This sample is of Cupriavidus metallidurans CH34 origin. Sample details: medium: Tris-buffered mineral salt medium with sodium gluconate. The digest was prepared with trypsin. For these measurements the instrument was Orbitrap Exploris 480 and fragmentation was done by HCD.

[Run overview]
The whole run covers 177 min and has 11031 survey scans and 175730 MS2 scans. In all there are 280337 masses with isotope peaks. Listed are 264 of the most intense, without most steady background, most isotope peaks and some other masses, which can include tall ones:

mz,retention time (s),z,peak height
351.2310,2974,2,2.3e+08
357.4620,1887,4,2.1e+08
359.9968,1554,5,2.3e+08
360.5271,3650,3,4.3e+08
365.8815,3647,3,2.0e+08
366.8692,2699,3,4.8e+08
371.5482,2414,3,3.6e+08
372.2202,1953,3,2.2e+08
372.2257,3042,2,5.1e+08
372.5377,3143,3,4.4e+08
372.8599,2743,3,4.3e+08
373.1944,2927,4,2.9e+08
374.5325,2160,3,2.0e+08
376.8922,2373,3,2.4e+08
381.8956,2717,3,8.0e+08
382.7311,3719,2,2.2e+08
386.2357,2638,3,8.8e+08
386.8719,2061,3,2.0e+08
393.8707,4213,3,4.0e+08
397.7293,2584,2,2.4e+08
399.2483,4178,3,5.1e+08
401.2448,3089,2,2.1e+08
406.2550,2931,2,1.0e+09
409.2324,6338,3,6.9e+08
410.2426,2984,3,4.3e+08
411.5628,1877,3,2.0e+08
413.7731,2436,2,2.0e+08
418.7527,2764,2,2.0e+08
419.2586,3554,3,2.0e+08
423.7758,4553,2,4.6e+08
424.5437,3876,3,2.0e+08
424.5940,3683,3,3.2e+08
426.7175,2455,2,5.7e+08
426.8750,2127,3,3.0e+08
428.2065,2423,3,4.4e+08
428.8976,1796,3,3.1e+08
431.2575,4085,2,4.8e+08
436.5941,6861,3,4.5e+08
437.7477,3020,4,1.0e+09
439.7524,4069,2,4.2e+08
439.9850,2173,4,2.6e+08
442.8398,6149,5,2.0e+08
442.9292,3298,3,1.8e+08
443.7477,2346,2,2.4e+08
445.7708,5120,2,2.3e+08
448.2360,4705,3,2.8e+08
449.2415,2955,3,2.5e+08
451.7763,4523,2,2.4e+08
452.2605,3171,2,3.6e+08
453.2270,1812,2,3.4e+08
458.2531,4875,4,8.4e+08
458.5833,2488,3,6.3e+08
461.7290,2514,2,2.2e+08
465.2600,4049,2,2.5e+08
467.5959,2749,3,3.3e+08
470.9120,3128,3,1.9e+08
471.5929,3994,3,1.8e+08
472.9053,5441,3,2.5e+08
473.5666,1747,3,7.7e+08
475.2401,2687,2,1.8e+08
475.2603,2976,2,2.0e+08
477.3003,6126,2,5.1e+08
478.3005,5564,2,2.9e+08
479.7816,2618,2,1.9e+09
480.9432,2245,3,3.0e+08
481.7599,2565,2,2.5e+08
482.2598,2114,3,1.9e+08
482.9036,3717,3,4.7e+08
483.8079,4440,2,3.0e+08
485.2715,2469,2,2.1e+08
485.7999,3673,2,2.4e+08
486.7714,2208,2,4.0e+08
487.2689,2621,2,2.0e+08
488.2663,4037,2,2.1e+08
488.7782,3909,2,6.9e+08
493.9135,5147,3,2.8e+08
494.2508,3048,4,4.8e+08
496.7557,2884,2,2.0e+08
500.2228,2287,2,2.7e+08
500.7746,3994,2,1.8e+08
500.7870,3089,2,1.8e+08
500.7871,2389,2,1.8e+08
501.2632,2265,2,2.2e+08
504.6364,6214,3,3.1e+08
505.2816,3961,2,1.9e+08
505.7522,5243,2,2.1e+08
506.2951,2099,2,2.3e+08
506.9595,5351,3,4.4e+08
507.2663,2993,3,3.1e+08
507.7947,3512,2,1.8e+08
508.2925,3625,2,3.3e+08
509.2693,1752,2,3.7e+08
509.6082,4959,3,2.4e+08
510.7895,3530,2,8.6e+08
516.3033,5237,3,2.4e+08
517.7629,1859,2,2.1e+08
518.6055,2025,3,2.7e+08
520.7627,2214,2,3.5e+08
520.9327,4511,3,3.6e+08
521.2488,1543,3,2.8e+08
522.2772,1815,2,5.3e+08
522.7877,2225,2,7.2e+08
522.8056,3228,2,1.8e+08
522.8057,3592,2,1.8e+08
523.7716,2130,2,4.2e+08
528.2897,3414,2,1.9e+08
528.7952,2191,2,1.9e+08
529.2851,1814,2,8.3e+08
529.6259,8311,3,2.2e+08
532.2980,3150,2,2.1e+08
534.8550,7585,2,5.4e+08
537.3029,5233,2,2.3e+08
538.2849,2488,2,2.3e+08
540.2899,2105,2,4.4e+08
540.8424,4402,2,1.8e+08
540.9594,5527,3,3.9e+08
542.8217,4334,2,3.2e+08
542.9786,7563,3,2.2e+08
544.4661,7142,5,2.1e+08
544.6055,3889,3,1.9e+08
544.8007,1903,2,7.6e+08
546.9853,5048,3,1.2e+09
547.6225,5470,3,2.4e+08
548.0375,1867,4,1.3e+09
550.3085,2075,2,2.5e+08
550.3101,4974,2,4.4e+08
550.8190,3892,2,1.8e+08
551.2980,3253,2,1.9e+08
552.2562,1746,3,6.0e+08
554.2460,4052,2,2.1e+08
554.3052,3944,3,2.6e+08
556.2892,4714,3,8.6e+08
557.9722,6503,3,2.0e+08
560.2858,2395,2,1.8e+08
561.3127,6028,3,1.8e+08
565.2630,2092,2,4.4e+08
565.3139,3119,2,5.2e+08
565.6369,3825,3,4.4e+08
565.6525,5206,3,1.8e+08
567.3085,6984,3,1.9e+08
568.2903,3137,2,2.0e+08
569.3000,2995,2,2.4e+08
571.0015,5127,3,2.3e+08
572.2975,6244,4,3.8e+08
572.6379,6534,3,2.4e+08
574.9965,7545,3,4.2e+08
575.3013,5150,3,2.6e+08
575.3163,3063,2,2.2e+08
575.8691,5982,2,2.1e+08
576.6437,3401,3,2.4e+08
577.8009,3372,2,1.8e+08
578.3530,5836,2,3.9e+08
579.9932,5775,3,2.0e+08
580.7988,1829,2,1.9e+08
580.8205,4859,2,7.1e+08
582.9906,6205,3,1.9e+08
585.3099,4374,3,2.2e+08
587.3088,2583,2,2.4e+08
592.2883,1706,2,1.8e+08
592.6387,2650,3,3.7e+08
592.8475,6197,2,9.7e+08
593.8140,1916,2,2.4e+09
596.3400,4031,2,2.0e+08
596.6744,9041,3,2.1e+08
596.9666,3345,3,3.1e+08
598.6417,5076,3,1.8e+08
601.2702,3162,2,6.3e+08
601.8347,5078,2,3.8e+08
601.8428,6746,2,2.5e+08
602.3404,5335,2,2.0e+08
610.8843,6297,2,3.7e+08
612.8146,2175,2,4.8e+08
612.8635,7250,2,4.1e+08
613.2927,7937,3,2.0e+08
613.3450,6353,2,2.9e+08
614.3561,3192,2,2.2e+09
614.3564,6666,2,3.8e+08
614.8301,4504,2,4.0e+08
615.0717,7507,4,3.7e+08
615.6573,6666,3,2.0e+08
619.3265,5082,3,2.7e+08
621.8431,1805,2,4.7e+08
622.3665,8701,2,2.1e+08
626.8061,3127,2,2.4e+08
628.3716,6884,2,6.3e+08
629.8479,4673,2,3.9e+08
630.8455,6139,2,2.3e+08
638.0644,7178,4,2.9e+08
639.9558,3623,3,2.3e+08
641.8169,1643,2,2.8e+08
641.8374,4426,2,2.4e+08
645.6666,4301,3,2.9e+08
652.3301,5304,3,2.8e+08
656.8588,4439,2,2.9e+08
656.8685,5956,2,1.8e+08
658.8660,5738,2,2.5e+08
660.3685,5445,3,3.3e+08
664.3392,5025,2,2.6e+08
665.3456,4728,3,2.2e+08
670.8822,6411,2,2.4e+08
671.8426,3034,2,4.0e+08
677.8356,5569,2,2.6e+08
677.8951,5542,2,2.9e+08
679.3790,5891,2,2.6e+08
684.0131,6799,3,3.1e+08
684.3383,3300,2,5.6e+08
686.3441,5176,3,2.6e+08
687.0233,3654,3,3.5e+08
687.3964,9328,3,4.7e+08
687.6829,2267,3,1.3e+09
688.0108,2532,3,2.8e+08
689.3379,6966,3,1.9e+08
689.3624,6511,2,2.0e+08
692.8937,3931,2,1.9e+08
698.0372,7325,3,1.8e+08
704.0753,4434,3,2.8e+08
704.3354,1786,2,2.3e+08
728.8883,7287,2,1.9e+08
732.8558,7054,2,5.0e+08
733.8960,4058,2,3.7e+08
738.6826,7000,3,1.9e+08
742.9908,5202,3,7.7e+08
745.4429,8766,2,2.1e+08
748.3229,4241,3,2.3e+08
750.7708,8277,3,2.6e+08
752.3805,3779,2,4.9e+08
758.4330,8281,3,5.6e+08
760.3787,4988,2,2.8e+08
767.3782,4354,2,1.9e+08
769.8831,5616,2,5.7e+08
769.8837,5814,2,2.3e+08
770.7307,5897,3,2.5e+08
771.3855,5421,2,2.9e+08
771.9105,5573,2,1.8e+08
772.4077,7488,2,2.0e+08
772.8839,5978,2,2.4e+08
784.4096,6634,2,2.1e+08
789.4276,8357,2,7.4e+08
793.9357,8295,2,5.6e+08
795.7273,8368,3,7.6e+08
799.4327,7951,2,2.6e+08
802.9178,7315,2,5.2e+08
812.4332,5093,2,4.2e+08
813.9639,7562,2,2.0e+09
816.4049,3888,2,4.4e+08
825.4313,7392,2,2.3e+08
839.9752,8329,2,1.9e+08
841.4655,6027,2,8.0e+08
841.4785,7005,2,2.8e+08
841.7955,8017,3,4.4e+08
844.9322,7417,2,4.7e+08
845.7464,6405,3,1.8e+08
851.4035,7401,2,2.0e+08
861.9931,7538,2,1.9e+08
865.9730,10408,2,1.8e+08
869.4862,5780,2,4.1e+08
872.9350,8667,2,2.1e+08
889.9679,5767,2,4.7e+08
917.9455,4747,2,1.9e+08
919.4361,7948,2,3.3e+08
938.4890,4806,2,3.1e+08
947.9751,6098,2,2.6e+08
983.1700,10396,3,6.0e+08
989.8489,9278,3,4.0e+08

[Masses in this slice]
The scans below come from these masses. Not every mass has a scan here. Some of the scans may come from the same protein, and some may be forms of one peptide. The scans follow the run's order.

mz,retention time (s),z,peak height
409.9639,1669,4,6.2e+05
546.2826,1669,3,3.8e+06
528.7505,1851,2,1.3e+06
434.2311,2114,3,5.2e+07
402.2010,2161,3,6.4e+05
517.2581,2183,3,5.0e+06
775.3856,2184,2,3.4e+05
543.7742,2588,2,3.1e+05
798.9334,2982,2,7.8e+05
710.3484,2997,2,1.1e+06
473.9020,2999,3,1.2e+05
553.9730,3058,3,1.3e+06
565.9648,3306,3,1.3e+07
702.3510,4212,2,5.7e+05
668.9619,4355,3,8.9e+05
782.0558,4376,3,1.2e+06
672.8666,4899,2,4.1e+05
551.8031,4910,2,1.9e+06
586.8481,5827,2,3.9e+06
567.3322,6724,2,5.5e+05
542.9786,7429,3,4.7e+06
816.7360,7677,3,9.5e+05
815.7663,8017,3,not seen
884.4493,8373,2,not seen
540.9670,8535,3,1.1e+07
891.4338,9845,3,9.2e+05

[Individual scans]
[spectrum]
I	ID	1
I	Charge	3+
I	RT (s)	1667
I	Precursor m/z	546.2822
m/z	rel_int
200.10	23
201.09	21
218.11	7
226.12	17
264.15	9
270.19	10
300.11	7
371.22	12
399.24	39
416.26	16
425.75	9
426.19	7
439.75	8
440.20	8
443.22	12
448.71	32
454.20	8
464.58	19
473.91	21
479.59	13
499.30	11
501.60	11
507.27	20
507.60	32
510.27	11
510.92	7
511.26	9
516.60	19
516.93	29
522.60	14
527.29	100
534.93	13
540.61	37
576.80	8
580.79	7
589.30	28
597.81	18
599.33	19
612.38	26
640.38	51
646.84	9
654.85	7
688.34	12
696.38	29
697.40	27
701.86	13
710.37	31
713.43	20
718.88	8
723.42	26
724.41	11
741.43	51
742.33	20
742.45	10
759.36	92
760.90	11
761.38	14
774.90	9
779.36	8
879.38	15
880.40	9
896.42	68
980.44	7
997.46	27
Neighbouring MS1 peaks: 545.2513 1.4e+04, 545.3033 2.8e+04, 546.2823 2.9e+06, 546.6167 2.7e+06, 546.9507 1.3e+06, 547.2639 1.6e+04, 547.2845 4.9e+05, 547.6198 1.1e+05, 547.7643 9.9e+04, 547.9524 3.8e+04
Potential peptides:
1) RLEQLTHC(cam)RPQQA (confident)
Protein: Transcriptional regulator, TetR family (shcR, Q1LF07)
Fragment annotation: {"y(2)-H2O": 200.10, "y(2)-NH3": 201.09, "y(2)": 218.11, "int PQ": 226.12, "b(4)^2": 264.15, "b(2)": 270.19, "b(6)^2": 371.22, "b(3)": 399.24, "y(4)-NH3": 426.19, "b(7)^2": 439.75, "y(7)-NH3^2": 440.20, "y(4)": 443.22, "y(7)^2": 448.71, "int HC(cam)R": 454.20, "a(4)": 499.30, "b(4)-NH3": 510.27, "b(4)": 527.29, "precursor-NH3^3": 540.61, "b(9)-NH3^2": 589.30, "b(9)^2": 597.81, "y(5)": 599.33, "a(5)": 612.38, "b(5)": 640.38, "b(11)-NH3^2": 701.86, "b(11)^2": 710.37, "a(6)": 713.43, "b(6)-H2O": 723.42, "b(6)": 741.43, "y(6)-NH3": 742.33, "y(6)": 759.36, "y(7)-NH3": 879.38, "y(7)": 896.42, "y(8)-NH3": 980.44, "y(8)": 997.46}

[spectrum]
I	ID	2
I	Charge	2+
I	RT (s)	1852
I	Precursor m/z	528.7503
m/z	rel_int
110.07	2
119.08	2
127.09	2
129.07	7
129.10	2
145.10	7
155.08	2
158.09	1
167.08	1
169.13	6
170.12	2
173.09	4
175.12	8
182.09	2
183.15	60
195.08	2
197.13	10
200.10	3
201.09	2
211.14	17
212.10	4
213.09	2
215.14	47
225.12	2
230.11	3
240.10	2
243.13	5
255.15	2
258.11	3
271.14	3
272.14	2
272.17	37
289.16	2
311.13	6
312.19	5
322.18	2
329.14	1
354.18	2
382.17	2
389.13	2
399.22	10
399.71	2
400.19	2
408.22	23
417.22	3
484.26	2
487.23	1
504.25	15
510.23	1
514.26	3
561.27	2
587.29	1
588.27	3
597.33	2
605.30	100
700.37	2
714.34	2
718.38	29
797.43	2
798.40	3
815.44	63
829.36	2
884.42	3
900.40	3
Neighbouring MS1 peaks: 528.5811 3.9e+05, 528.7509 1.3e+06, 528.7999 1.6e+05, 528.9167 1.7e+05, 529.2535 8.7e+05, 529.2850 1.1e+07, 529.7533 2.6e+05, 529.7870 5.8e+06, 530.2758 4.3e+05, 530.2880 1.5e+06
Potential peptides:
1) ATGDDIPDPR (probable)
Protein: NADH pyrophosphatase I of the Nudix family of hydrolases (Rmet_0810, Q1LQ80)
Fragment annotation: {"a(2)": 145.10, "b(2)-H2O": 155.08, "y(1)-NH3": 158.09, "b(2)": 173.09, "y(1)": 175.12, "b(3)-H2O": 212.10, "b(3)": 230.11, "y(2)-NH3": 255.15, "y(2)": 272.17, "y(4)": 484.26, "y(5)": 597.33, "y(8)": 884.42}
Probable co-eluting peptide: EIPITSQNR [z=2] - b(2) 243.13, y(2) 289.16, y(3) 417.22, y(4) 504.25, y(5) 605.30, y(6) 718.38, y(7) 815.44

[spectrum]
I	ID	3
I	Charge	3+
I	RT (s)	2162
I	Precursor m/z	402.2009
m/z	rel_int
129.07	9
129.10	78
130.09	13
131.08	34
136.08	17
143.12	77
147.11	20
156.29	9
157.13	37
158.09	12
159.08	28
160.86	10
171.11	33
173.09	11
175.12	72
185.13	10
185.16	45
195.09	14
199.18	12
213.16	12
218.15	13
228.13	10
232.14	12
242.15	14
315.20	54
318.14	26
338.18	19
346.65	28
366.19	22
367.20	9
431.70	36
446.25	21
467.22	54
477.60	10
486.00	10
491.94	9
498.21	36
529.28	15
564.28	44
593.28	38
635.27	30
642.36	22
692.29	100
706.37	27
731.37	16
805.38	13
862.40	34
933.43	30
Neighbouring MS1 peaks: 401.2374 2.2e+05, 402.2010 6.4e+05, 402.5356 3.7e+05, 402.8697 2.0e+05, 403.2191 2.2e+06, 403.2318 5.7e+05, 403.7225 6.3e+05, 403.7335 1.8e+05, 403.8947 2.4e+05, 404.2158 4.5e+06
Potential peptides:
1) TGIAGIGHC(cam)YR (confident)
Protein: Acyl-CoA dehydrogenase-like protein (Rmet_3803, Q1LGQ3)
Fragment annotation: {"int AG": 129.07, "a(2)": 131.08, "immonium Y": 136.08, "int GI-CO": 143.12, "int IA-CO": 157.13, "y(1)-NH3": 158.09, "b(2)": 159.08, "int GI": 171.11, "y(1)": 175.12, "int IA": 185.13, "int GH": 195.09, "int GIG": 228.13, "int GIA": 242.15, "y(4)^2": 318.14, "y(2)": 338.18, "y(5)^2": 346.65, "y(7)^2": 431.70, "y(8)^2": 467.22, "y(3)": 498.21, "y(4)": 635.27, "y(5)": 692.29, "y(6)": 805.38, "y(7)": 862.40, "y(8)": 933.43}

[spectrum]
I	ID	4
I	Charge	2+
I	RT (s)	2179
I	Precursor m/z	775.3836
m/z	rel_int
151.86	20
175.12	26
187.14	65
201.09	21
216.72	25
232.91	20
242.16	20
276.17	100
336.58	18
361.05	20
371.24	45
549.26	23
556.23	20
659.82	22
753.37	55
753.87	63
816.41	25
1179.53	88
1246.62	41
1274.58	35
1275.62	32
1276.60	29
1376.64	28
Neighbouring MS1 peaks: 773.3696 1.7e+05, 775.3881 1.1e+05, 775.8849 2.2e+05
Potential peptides:
1) TIRPEQFEGSETR (probable)
Protein: DUF1993 domain-containing protein (Rmet_1570, Q1LN23)
Fragment annotation: {"y(1)": 175.12, "a(2)": 187.14, "y(2)": 276.17, "b(3)": 371.24, "y(5)": 549.26, "y(10)": 1179.53, "b(11)": 1274.58}

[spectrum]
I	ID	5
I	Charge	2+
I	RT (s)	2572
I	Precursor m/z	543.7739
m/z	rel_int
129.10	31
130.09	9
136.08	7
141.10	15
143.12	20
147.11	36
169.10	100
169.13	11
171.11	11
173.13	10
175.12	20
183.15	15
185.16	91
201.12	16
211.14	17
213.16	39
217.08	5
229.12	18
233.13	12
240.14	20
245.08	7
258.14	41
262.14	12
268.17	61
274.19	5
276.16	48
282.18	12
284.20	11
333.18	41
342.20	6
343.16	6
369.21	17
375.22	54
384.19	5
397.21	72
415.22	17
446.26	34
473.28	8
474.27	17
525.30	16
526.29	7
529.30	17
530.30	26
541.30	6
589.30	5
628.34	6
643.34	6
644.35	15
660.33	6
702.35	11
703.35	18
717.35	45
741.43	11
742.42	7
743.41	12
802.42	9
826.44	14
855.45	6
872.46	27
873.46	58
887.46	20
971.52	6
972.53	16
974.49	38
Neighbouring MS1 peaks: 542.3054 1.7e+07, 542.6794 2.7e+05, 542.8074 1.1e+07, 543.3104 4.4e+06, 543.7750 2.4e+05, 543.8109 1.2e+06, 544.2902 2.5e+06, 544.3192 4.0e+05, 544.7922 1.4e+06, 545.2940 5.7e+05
Potential peptides:
1) DETPELGVAR (probable)
Protein: NADH pyrophosphatase I of the Nudix family of hydrolases (Rmet_0810, Q1LQ80)
Fragment annotation: {"y(1)": 175.12, "a(2)": 217.08, "b(2)": 245.08, "y(7)": 741.43, "y(9)": 971.52}
Probable co-eluting peptide: IVEVNPVGEK [z=2] - y(1) 147.11, b(2) 213.16, y(2) 276.16, y(3) 333.18, b(3) 342.20, y(5) 529.30, y(6) 643.34

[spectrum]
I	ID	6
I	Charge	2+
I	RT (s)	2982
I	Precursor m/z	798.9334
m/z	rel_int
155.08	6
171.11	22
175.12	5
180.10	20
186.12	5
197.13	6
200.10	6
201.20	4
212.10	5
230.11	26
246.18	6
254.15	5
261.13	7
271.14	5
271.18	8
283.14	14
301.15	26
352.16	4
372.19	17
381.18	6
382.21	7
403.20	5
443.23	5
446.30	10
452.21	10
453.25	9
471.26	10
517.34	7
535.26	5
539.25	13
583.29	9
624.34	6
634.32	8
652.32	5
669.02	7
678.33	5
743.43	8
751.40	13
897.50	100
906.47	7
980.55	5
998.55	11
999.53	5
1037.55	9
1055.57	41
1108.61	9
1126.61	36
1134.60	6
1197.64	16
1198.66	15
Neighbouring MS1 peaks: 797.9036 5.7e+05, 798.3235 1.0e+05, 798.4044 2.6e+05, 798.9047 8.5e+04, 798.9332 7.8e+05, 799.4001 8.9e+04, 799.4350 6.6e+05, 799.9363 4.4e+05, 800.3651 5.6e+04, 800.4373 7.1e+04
Potential peptides:
1) VATQAAGTPGPEASIVK (confident)
Protein: Acyl-CoA dehydrogenase-like protein (Rmet_3803, Q1LGQ3)
Fragment annotation: {"int PG": 155.08, "b(2)": 171.11, "int QA": 200.10, "int TQ-H2O": 212.10, "int TQ": 230.11, "y(2)": 246.18, "b(3)-H2O": 254.15, "int QAA": 271.14, "int ATQ-H2O": 283.14, "int ATQ": 301.15, "int ATQA": 372.19, "int PGPE": 381.18, "b(4)-H2O": 382.21, "y(4)": 446.30, "int PGPEA": 452.21, "b(5)-H2O": 453.25, "b(5)": 471.26, "y(5)": 517.34, "int PGPEAS": 539.25, "y(7)": 743.43, "y(9)": 897.50, "y(10)-H2O": 980.55, "y(10)": 998.55, "y(11)-H2O": 1037.55, "y(11)": 1055.57, "y(12)-H2O": 1108.61, "y(12)": 1126.61, "y(13)": 1197.64}

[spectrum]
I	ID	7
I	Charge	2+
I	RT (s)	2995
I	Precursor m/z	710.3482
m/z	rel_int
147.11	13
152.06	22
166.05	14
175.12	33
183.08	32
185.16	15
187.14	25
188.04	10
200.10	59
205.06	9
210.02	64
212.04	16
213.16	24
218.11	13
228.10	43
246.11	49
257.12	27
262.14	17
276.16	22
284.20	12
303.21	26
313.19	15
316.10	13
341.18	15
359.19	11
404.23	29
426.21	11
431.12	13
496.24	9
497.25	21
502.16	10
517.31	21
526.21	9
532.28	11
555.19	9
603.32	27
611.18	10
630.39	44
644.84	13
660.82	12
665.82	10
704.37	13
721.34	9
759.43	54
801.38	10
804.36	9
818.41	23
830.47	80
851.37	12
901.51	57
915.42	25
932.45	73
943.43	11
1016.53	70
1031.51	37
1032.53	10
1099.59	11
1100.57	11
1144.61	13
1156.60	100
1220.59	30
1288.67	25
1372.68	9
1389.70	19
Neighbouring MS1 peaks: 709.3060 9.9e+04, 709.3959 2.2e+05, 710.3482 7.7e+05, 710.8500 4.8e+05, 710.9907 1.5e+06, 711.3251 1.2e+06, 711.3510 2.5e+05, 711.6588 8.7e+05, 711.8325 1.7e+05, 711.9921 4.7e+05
Potential peptides:
1) AQGM(ox)DAAELIQTR (confident)
Protein: DUF1993 domain-containing protein (Rmet_1570, Q1LN23)
Fragment annotation: {"y(1)": 175.12, "b(2)-NH3": 183.08, "b(2)": 200.10, "b(3)": 257.12, "y(2)": 276.16, "y(3)": 404.23, "b(5)-NH3": 502.16, "y(4)": 517.31, "y(5)": 630.39, "y(12)-H2O^2": 665.82, "y(6)": 759.43, "y(7)": 830.47, "y(8)": 901.51, "y(9)": 1016.53, "y(11)-CH4SO": 1156.60, "y(11)": 1220.59}

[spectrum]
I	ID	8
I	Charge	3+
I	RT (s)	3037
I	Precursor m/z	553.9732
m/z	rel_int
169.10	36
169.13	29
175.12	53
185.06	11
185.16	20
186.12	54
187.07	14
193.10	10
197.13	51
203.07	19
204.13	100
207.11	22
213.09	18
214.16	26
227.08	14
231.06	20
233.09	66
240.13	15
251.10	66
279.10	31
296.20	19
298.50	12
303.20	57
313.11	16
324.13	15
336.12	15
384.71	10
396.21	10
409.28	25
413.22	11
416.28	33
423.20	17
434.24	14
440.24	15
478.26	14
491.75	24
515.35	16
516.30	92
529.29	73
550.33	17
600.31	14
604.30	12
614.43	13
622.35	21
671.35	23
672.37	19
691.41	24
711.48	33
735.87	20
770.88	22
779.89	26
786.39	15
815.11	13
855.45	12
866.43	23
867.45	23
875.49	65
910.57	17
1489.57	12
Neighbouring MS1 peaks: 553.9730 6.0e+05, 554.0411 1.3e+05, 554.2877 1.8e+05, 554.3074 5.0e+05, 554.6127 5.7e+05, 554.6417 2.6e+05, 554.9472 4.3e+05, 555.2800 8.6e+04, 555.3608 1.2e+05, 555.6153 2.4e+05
Potential peptides: no reliable match

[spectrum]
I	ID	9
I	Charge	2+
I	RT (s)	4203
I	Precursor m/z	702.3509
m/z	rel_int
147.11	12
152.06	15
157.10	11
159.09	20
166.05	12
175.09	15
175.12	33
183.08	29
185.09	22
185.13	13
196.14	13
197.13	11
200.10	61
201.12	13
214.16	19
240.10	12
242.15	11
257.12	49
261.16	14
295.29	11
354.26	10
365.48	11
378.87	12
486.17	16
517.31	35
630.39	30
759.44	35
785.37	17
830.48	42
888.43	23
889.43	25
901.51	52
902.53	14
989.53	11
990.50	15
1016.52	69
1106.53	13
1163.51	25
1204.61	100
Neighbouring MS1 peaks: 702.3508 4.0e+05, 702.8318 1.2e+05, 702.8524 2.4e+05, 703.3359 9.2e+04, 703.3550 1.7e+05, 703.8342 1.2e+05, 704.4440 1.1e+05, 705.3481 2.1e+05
Relative to scan 7, this peptide measures about 15.99 Da lighter. The peaks in common include scan 7's b(3), y(1), y(4), y(5), y(6), y(7), y(8) and y(9). Shifted by that mass: that scan's y(11) to 1204.61.
Potential peptides:
1) AQGMDAAELIQTR (confident)
Protein: DUF1993 domain-containing protein (Rmet_1570, Q1LN23)
Fragment annotation: {"y(1)": 175.12, "b(2)-NH3": 183.08, "b(2)": 200.10, "int IQ-CO": 214.16, "b(3)-NH3": 240.10, "int IQ": 242.15, "b(3)": 257.12, "b(5)-NH3": 486.17, "y(4)": 517.31, "y(5)": 630.39, "y(6)": 759.44, "y(7)": 830.48, "y(8)": 901.51, "y(9)": 1016.52, "y(11)": 1204.61}

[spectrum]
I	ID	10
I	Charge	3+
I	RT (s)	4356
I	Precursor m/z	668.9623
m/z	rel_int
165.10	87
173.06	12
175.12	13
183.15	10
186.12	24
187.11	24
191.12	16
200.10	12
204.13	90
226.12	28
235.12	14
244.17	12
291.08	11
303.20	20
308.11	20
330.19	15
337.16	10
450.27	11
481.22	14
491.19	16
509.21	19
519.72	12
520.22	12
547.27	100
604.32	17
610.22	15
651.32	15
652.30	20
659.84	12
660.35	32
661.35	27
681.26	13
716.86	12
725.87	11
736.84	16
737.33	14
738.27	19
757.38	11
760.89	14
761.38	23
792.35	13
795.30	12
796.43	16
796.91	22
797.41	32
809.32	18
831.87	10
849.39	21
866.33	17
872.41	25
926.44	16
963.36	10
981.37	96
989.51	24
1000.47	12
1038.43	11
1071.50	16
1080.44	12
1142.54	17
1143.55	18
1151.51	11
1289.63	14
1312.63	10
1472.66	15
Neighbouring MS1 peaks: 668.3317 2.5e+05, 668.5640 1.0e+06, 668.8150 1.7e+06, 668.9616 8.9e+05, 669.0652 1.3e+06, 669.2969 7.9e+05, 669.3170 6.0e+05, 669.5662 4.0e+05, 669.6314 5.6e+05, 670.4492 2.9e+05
Potential peptides:
1) FC(cam)PQC(cam)GSELEHLPMSGR (confident)
Protein: NADH pyrophosphatase I of the Nudix family of hydrolases (Rmet_0810, Q1LQ80)
Fragment annotation: {"y(1)": 175.12, "b(2)": 308.11, "y(5)": 547.27, "y(6)": 660.35, "y(13)^2": 736.84, "y(14)-NH3^2": 792.35, "y(7)": 797.41, "y(15)^2": 849.39, "y(12)": 1312.63, "y(13)": 1472.66}

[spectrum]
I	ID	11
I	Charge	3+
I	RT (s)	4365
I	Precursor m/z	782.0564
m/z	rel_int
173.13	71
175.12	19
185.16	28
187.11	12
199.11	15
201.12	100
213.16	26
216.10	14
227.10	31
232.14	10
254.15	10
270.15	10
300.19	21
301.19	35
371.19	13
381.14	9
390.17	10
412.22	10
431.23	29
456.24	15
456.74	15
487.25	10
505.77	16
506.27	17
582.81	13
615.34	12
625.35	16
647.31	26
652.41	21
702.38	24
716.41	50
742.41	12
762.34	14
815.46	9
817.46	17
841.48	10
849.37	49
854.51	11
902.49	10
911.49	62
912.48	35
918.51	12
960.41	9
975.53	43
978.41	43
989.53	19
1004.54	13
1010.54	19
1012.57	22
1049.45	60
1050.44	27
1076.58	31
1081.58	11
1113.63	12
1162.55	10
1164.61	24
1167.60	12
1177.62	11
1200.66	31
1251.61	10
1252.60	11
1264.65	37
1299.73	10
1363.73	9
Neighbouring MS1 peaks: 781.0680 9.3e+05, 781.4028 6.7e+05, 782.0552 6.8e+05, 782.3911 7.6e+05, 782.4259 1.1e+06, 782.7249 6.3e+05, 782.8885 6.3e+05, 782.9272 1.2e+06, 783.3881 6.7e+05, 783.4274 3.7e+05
Potential peptides:
1) VLQHFTGQVATLAESDTDAQGR (confident)
Protein: Transcriptional regulator, TetR family (shcR, Q1LF07)
Fragment annotation: {"y(1)": 175.12, "a(2)": 185.16, "b(2)": 213.16, "y(2)": 232.14, "y(4)": 431.23, "b(8)^2": 456.24, "b(8)^2 iso1": 456.74, "b(9)^2": 505.77, "b(11)-H2O^2": 582.81, "b(5)": 625.35, "y(6)": 647.31, "y(7)": 762.34, "y(8)": 849.37, "y(9)-H2O": 960.41, "y(9)": 978.41, "b(9)": 1010.54, "y(10)": 1049.45, "b(10)": 1081.58, "y(11)": 1162.55, "b(11)-H2O": 1164.61}
Probable co-eluting peptide: TVVSTTGTTPLAM(ox)IR [z=2] - b(2) 201.12, b(3) 300.19, y(4) 506.27, y(6) 716.41, y(7) 817.46, y(8) 918.51, y(9) 975.53, y(10) 1076.58, y(11) 1177.62, y(13) 1363.73

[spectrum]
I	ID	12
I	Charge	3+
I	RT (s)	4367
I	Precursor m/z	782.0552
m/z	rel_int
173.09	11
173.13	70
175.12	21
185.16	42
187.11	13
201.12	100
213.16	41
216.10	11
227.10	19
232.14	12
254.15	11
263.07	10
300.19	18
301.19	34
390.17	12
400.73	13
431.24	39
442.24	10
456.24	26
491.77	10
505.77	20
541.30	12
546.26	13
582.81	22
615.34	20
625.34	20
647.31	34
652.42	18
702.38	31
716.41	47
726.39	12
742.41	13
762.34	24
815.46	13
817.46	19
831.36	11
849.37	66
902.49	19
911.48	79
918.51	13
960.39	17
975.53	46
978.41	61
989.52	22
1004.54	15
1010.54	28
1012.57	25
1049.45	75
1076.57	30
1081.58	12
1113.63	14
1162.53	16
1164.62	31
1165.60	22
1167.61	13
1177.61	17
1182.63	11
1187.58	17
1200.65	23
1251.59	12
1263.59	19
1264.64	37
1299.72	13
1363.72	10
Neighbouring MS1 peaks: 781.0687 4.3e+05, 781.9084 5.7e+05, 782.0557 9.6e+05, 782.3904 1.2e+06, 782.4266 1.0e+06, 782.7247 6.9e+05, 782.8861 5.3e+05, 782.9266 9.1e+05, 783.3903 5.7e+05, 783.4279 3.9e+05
Same precursor as scan 11 and at about the same time. The peaks in common include scan 11's y(2), y(4), y(6), y(7), y(8), y(9), y(10) and y(11).
Potential peptides:
1) VLQHFTGQVATLAESDTDAQGR (confident)
Protein: Transcriptional regulator, TetR family (shcR, Q1LF07)
Fragment annotation: {"int AT": 173.09, "y(1)": 175.12, "a(2)": 185.16, "b(2)": 213.16, "y(2)": 232.14, "y(4)": 431.24, "b(8)^2": 456.24, "b(9)^2": 505.77, "b(10)^2": 541.30, "y(5)": 546.26, "b(11)-H2O^2": 582.81, "b(5)": 625.34, "y(6)": 647.31, "b(6)": 726.39, "y(7)": 762.34, "y(8)-H2O": 831.36, "y(8)": 849.37, "y(9)": 978.41, "b(9)": 1010.54, "y(10)": 1049.45, "b(10)": 1081.58, "y(11)": 1162.53, "b(11)-H2O": 1164.62, "b(11)-NH3": 1165.60, "b(11)": 1182.63, "y(12)": 1263.59}
Probable co-eluting peptide: TVVSTTGTTPLAM(ox)IR [z=2] - b(2) 201.12, b(3) 300.19, y(6) 716.41, y(7) 817.46, y(8) 918.51, y(9) 975.53, y(10) 1076.57, y(13) 1363.72

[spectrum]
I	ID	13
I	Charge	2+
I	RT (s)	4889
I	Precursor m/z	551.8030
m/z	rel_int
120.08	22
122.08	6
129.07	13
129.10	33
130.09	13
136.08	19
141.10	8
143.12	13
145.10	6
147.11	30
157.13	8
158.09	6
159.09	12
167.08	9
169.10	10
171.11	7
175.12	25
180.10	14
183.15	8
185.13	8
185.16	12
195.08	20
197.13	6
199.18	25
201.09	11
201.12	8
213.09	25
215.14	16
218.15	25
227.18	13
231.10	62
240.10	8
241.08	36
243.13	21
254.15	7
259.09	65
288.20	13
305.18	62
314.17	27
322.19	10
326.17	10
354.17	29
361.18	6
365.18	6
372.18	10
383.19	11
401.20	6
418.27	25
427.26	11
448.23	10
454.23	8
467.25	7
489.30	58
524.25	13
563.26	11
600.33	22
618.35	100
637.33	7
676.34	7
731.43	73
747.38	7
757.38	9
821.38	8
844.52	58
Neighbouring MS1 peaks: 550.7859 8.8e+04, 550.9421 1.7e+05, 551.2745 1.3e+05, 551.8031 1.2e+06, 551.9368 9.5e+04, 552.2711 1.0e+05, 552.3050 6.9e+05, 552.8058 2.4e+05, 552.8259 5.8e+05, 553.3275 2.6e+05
Potential peptides:
1) EELLEALSAK (confident)
Protein: Transcriptional regulator, TetR family (shcR, Q1LF07)
Fragment annotation: {"y(1)-H2O": 129.10, "y(1)-NH3": 130.09, "y(1)": 147.11, "int AL-CO": 157.13, "int AL": 185.13, "int LL-CO": 199.18, "int EA": 201.09, "y(2)-NH3": 201.12, "int EL-CO": 215.14, "y(2)": 218.15, "int LL": 227.18, "a(2)": 231.10, "b(2)-H2O": 241.08, "int EL": 243.13, "b(2)": 259.09, "y(3)": 305.18, "int LEA": 314.17, "b(3)-H2O": 354.17, "b(3)": 372.18, "int EALS": 401.20, "y(4)": 418.27, "int LLEA": 427.26, "b(4)-H2O": 467.25, "y(5)": 489.30, "y(6)-H2O": 600.33, "y(6)": 618.35, "y(7)": 731.43, "y(8)": 844.52}

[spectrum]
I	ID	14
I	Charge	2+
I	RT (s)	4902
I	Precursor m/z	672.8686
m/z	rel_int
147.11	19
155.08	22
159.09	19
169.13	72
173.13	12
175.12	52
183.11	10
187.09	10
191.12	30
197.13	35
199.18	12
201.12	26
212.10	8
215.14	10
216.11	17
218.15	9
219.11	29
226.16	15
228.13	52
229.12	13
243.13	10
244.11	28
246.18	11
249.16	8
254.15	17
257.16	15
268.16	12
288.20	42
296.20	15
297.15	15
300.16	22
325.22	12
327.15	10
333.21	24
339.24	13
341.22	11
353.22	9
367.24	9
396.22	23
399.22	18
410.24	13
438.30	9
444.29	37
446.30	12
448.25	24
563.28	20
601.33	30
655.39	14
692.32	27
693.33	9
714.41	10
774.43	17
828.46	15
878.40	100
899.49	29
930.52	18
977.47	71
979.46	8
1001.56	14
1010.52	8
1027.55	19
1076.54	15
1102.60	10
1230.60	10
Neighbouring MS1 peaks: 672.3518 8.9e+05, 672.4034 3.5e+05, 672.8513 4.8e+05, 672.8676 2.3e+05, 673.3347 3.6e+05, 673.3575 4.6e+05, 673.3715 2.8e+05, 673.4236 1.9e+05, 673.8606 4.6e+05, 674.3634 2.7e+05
Potential peptides:
1) AFVQANLPTDIR (confident)
Protein: Acyl-CoA dehydrogenase-like protein (Rmet_3803, Q1LGQ3)
Fragment annotation: {"y(1)": 175.12, "a(2)": 191.12, "b(2)": 219.11, "y(2)": 288.20, "y(5)": 601.33, "y(6)": 714.41, "y(7)": 828.46, "y(8)": 899.49, "y(9)-NH3": 1010.52, "y(9)": 1027.55}
Probable co-eluting peptide: LGPVVWEDSVSR [z=2] - b(3) 268.16, y(4) 448.25, y(5) 563.28, y(6) 692.32, y(7) 878.40, y(8) 977.47, y(9) 1076.54, y(11) 1230.60

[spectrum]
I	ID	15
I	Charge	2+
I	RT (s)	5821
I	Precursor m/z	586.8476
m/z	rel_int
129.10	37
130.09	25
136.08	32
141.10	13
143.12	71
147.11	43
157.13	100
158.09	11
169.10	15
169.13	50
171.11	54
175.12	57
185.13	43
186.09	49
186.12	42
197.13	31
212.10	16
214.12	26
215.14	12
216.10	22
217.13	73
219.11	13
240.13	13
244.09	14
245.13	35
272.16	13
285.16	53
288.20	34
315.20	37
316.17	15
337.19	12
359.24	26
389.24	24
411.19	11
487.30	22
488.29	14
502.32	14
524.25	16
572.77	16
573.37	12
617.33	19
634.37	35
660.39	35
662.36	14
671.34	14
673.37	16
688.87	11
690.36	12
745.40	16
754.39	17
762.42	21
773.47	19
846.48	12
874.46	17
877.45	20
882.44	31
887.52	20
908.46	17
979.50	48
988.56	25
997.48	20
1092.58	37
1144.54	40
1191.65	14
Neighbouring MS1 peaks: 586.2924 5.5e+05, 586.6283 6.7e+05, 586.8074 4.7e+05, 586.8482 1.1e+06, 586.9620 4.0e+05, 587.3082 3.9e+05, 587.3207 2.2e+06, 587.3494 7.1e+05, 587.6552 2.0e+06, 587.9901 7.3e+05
Potential peptides:
1) ALTNLSAILEK (confident)
Protein: DUF1993 domain-containing protein (Rmet_1570, Q1LN23)
Fragment annotation: {"y(1)-H2O": 129.10, "y(1)-NH3": 130.09, "y(1)": 147.11, "a(2)": 157.13, "b(2)": 185.13, "int LSA": 272.16, "y(3)": 389.24, "y(4)": 502.32, "y(5)": 573.37, "y(6)": 660.39, "y(7)": 773.47, "y(8)": 887.52, "y(9)": 988.56}

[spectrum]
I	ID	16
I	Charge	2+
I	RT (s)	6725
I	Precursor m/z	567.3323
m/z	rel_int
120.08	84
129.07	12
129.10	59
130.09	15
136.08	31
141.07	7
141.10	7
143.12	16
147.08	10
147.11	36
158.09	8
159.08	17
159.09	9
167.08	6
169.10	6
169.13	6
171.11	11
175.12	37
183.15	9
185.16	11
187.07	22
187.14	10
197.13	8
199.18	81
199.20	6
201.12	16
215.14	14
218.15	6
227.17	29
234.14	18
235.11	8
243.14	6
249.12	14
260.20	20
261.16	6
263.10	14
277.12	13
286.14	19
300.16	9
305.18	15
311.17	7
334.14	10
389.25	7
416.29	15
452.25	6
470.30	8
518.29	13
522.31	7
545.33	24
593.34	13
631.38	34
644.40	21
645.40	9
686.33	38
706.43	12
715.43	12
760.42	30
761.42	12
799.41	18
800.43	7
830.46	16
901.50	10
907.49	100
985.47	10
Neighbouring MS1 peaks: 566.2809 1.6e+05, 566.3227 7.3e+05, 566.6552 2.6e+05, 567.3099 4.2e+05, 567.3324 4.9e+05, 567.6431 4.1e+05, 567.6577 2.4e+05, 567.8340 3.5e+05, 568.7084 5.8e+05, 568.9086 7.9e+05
Potential peptides:
1) LIFEIETLR (confident)
Protein: Acyl-CoA dehydrogenase-like protein (Rmet_3803, Q1LGQ3)
Fragment annotation: {"immonium F": 120.08, "y(1)-NH3": 158.09, "y(1)": 175.12, "a(2)": 199.18, "b(2)": 227.17, "y(3)": 389.25, "y(4)": 518.29, "y(5)": 631.38, "y(6)": 760.42, "y(7)": 907.49}

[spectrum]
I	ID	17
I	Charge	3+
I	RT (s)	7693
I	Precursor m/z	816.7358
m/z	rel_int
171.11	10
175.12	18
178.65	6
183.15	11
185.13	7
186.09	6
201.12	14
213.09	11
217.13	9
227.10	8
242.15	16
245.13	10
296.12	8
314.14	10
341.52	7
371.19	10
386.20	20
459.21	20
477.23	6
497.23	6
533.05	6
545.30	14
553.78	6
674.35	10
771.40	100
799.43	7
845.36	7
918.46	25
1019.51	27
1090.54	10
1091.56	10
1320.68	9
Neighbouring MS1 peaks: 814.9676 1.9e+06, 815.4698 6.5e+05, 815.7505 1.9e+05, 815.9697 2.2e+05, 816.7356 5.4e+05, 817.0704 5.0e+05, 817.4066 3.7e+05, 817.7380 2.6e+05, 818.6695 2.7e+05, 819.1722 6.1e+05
Potential peptides:
1) LAGLETPSFPDTEATFPELQER (probable)
Protein: DUF1993 domain-containing protein (Rmet_1570, Q1LN23)
Fragment annotation: {"int GL": 171.11, "y(1)": 175.12, "b(2)": 185.13, "int PD": 213.09, "int FP-CO": 217.13, "int PE": 227.10, "b(3)": 242.15, "int FP": 245.13, "int PDT-H2O": 296.12, "int PDT": 314.14, "int ELQ": 371.19, "y(6)^2": 386.20, "y(4)": 545.30, "y(5)": 674.35, "y(6)": 771.40, "y(7)": 918.46, "y(8)": 1019.51, "y(9)": 1090.54}

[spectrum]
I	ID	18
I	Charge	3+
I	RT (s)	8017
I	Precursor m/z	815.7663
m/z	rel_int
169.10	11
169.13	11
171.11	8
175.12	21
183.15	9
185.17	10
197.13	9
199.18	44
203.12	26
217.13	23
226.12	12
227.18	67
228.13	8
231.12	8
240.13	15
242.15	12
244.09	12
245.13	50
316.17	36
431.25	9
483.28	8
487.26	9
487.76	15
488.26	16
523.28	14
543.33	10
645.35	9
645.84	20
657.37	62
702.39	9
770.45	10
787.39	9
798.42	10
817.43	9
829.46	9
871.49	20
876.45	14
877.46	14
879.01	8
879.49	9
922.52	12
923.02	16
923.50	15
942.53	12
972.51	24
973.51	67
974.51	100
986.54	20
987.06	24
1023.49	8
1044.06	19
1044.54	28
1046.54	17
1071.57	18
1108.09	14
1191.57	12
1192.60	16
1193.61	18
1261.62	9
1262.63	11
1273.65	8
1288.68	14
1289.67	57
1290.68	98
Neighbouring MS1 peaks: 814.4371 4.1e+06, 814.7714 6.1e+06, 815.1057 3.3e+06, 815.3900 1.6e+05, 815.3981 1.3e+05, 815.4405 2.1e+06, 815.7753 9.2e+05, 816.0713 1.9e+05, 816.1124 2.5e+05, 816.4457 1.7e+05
Potential peptides: none found

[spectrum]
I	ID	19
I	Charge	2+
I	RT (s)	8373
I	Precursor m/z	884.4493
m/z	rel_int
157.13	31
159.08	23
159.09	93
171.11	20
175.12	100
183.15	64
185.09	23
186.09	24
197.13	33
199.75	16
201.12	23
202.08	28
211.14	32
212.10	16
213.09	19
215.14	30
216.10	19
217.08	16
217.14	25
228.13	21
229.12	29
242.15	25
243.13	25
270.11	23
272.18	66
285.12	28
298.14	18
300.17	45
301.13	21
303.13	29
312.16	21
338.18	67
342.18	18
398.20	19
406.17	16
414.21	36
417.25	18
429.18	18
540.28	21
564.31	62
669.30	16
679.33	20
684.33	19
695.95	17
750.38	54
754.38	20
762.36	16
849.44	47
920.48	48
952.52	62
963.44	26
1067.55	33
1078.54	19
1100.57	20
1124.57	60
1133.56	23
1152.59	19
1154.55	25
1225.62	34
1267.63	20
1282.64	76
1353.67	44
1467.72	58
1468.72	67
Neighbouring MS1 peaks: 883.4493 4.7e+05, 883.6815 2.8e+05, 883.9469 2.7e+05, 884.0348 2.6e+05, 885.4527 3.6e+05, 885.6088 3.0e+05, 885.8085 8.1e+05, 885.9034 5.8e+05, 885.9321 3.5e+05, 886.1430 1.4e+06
Potential peptides:
1) IWNAGTGFAVADFLER with an M+1 precursor (confident)
Protein: NADH pyrophosphatase I of the Nudix family of hydrolases (Rmet_0810, Q1LQ80)
Fragment annotation: {"int GT": 159.08, "immonium W": 159.09, "int AV": 171.11, "y(1)": 175.12, "int NA": 186.09, "int LE-CO": 215.14, "int GTG": 216.10, "int AVA": 242.15, "int LE": 243.13, "a(2)": 272.18, "b(2)": 300.17, "int WN": 301.13, "b(3)": 414.21, "y(3)": 417.25, "int WNAG": 429.18, "y(4)": 564.31, "y(5)": 679.33, "y(6)": 750.38, "y(7)": 849.44, "y(8)": 920.48, "y(9)": 1067.55, "y(10)": 1124.57, "y(11)": 1225.62, "y(12)": 1282.64, "y(13)": 1353.67, "y(14)": 1467.72, "y(14) iso1": 1468.72}

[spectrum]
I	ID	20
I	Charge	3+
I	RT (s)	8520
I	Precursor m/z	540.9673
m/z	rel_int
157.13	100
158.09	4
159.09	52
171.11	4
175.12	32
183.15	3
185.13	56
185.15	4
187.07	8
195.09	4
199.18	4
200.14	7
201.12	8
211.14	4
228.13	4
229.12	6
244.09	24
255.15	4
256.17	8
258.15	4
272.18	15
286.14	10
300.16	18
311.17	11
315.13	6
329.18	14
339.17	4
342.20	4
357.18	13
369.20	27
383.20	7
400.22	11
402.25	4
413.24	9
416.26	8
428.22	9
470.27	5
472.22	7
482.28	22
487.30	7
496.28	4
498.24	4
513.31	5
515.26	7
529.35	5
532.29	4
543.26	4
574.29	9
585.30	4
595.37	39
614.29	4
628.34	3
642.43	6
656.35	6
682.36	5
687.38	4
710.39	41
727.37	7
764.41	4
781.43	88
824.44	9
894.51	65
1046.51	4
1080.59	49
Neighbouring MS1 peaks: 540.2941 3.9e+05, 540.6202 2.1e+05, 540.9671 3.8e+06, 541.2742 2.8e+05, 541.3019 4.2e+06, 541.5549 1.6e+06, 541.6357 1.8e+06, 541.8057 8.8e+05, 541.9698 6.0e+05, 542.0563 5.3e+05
Potential peptides:
1) LAADGLWLADLLGHR (confident)
Protein: Transcriptional regulator, TetR family (shcR, Q1LF07)
Fragment annotation: {"a(2)": 157.13, "y(1)-NH3": 158.09, "immonium W": 159.09, "int GL": 171.11, "y(1)": 175.12, "b(2)": 185.13, "int AD": 187.07, "int GH": 195.09, "int DL-CO": 201.12, "int DL": 229.12, "int ADG": 244.09, "b(3)": 256.17, "int DGL": 286.14, "int LAD": 300.16, "int AADG": 315.13, "int DLL": 342.20, "y(3)": 369.20, "a(5)": 400.22, "int LADL": 413.24, "b(5)": 428.22, "int DGLW": 472.22, "y(4)": 482.28, "y(9)-NH3^2": 532.29, "y(5)": 595.37, "y(6)": 710.39, "b(7)": 727.37, "y(7)": 781.43, "y(8)": 894.51, "y(9)": 1080.59}

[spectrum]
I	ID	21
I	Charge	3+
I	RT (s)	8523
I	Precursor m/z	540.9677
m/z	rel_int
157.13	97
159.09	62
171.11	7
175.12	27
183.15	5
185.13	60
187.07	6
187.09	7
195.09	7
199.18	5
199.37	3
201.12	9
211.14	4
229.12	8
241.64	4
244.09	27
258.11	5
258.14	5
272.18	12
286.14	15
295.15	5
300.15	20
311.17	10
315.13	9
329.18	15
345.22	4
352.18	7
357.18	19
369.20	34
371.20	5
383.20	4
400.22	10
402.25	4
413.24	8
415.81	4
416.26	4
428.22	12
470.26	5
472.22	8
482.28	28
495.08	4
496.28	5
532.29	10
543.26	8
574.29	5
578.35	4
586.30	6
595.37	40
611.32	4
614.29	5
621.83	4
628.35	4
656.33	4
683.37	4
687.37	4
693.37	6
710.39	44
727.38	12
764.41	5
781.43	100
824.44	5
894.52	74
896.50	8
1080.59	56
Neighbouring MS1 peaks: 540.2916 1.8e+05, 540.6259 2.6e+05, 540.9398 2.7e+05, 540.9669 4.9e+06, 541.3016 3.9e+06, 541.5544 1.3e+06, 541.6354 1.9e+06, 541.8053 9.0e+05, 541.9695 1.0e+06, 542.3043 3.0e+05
Same precursor as scan 20 and at about the same time. Shared peaks include that scan's y(1), y(3), y(4), y(5), y(6), y(7), y(8) and y(9).
Potential peptides:
1) LAADGLWLADLLGHR (confident)
Protein: Transcriptional regulator, TetR family (shcR, Q1LF07)
Fragment annotation: {"a(2)": 157.13, "immonium W": 159.09, "int GL": 171.11, "y(1)": 175.12, "b(2)": 185.13, "int AD": 187.07, "int GH": 195.09, "int DL-CO": 201.12, "int DL": 229.12, "y(4)^2": 241.64, "int ADG": 244.09, "int AAD": 258.11, "int DGL": 286.14, "y(2)-NH3": 295.15, "int AADG": 315.13, "y(3)-NH3": 352.18, "int ADGL": 357.18, "y(3)": 369.20, "b(4)": 371.20, "a(5)": 400.22, "b(5)": 428.22, "int DGLW": 472.22, "y(4)": 482.28, "y(9)-NH3^2": 532.29, "y(5)": 595.37, "y(12)^2": 683.37, "y(6)-NH3": 693.37, "y(6)": 710.39, "b(7)": 727.38, "y(7)-NH3": 764.41, "y(7)": 781.43, "y(8)": 894.52, "y(9)": 1080.59}

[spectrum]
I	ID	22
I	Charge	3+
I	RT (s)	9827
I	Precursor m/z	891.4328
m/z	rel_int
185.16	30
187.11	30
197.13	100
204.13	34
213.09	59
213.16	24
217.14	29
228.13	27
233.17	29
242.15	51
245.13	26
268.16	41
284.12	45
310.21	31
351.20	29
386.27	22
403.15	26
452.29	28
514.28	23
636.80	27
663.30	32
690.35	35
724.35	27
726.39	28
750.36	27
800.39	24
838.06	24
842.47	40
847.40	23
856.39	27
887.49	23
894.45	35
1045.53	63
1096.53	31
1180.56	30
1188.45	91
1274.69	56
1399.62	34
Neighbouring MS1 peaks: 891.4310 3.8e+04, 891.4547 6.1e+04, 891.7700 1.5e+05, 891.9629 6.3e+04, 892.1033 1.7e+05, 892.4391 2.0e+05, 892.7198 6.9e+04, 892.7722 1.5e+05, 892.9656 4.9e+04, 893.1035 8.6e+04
Potential peptides:
1) DGC(cam)GFVHWDNPLPVLAAVVEYEGK (possible)
Protein: NADH pyrophosphatase I of the Nudix family of hydrolases (Rmet_0810, Q1LQ80), if the peptide is right
Fragment annotation: {"y(2)-NH3": 187.11, "y(2)": 204.13, "int AAV": 242.15, "int LPV": 310.21, "int PVLAA": 452.29, "y(6)": 724.35, "y(8)": 894.45, "b(10)": 1188.45, "y(12)": 1274.69}

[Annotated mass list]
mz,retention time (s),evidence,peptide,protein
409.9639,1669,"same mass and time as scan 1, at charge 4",RLEQLTHC(cam)RPQQA,shcR
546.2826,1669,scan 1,RLEQLTHC(cam)RPQQA,shcR
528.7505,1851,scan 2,ATGDDIPDPR,NADH pyrophosphatase I of the Nudix family of hydrolases (Q1LQ80)
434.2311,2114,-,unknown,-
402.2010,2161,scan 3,TGIAGIGHC(cam)YR,Acyl-CoA dehydrogenase-like protein (Q1LGQ3)
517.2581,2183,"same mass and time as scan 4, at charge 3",TIRPEQFEGSETR,DUF1993 domain-containing protein (Q1LN23)
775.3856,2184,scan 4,TIRPEQFEGSETR,DUF1993 domain-containing protein (Q1LN23)
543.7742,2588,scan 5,DETPELGVAR,NADH pyrophosphatase I of the Nudix family of hydrolases (Q1LQ80)
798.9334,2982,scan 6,VATQAAGTPGPEASIVK,Acyl-CoA dehydrogenase-like protein (Q1LGQ3)
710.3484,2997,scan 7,AQGM(ox)DAAELIQTR,DUF1993 domain-containing protein (Q1LN23)
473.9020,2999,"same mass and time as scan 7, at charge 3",AQGM(ox)DAAELIQTR,DUF1993 domain-containing protein (Q1LN23)
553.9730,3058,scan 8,unknown,-
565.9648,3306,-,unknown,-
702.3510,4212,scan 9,AQGMDAAELIQTR,DUF1993 domain-containing protein (Q1LN23)
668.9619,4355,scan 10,FC(cam)PQC(cam)GSELEHLPMSGR,NADH pyrophosphatase I of the Nudix family of hydrolases (Q1LQ80)
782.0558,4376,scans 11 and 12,VLQHFTGQVATLAESDTDAQGR,shcR
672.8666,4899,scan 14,AFVQANLPTDIR,Acyl-CoA dehydrogenase-like protein (Q1LGQ3)
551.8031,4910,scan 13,EELLEALSAK,shcR
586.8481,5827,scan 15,ALTNLSAILEK,DUF1993 domain-containing protein (Q1LN23)
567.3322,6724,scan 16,LIFEIETLR,Acyl-CoA dehydrogenase-like protein (Q1LGQ3)
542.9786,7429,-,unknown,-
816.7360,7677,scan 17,LAGLETPSFPDTEATFPELQER,DUF1993 domain-containing protein (Q1LN23)
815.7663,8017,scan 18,unknown,-
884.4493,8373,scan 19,IWNAGTGFAVADFLER with an M+1 precursor,NADH pyrophosphatase I of the Nudix family of hydrolases (Q1LQ80)
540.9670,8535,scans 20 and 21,LAADGLWLADLLGHR,shcR
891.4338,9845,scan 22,DGC(cam)GFVHWDNPLPVLAAVVEYEGK (uncertain),"NADH pyrophosphatase I of the Nudix family of hydrolases (Q1LQ80), if the peptide is right"

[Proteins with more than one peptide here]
- Scans 1, 11, 12, 13, 20 and 21: 4 peptides of Transcriptional regulator, TetR family (shcR, Q1LF07). These scans cover residues 64-95, 160-174 and 187-199 of its 199 residues.
- Scans 2, 5, 10 and 19: 4 peptides of NADH pyrophosphatase I of the Nudix family of hydrolases (Rmet_0810, Q1LQ80). These scans cover residues 6-22, 77-86, 144-159 and 170-179 of its 198 residues. Scan 22 may belong here too.
- Scans 3, 6, 14 and 16: 4 peptides of Acyl-CoA dehydrogenase-like protein (Rmet_3803, Q1LGQ3). These scans cover residues 18-29, 75-83, 246-256 and 303-319 of its 397 residues.
- Scans 4, 7, 9, 15 and 17: 4 peptides of DUF1993 domain-containing protein (Rmet_1570, Q1LN23). These scans cover residues 16-26, 33-45, 71-92 and 102-114 of its 170 residues.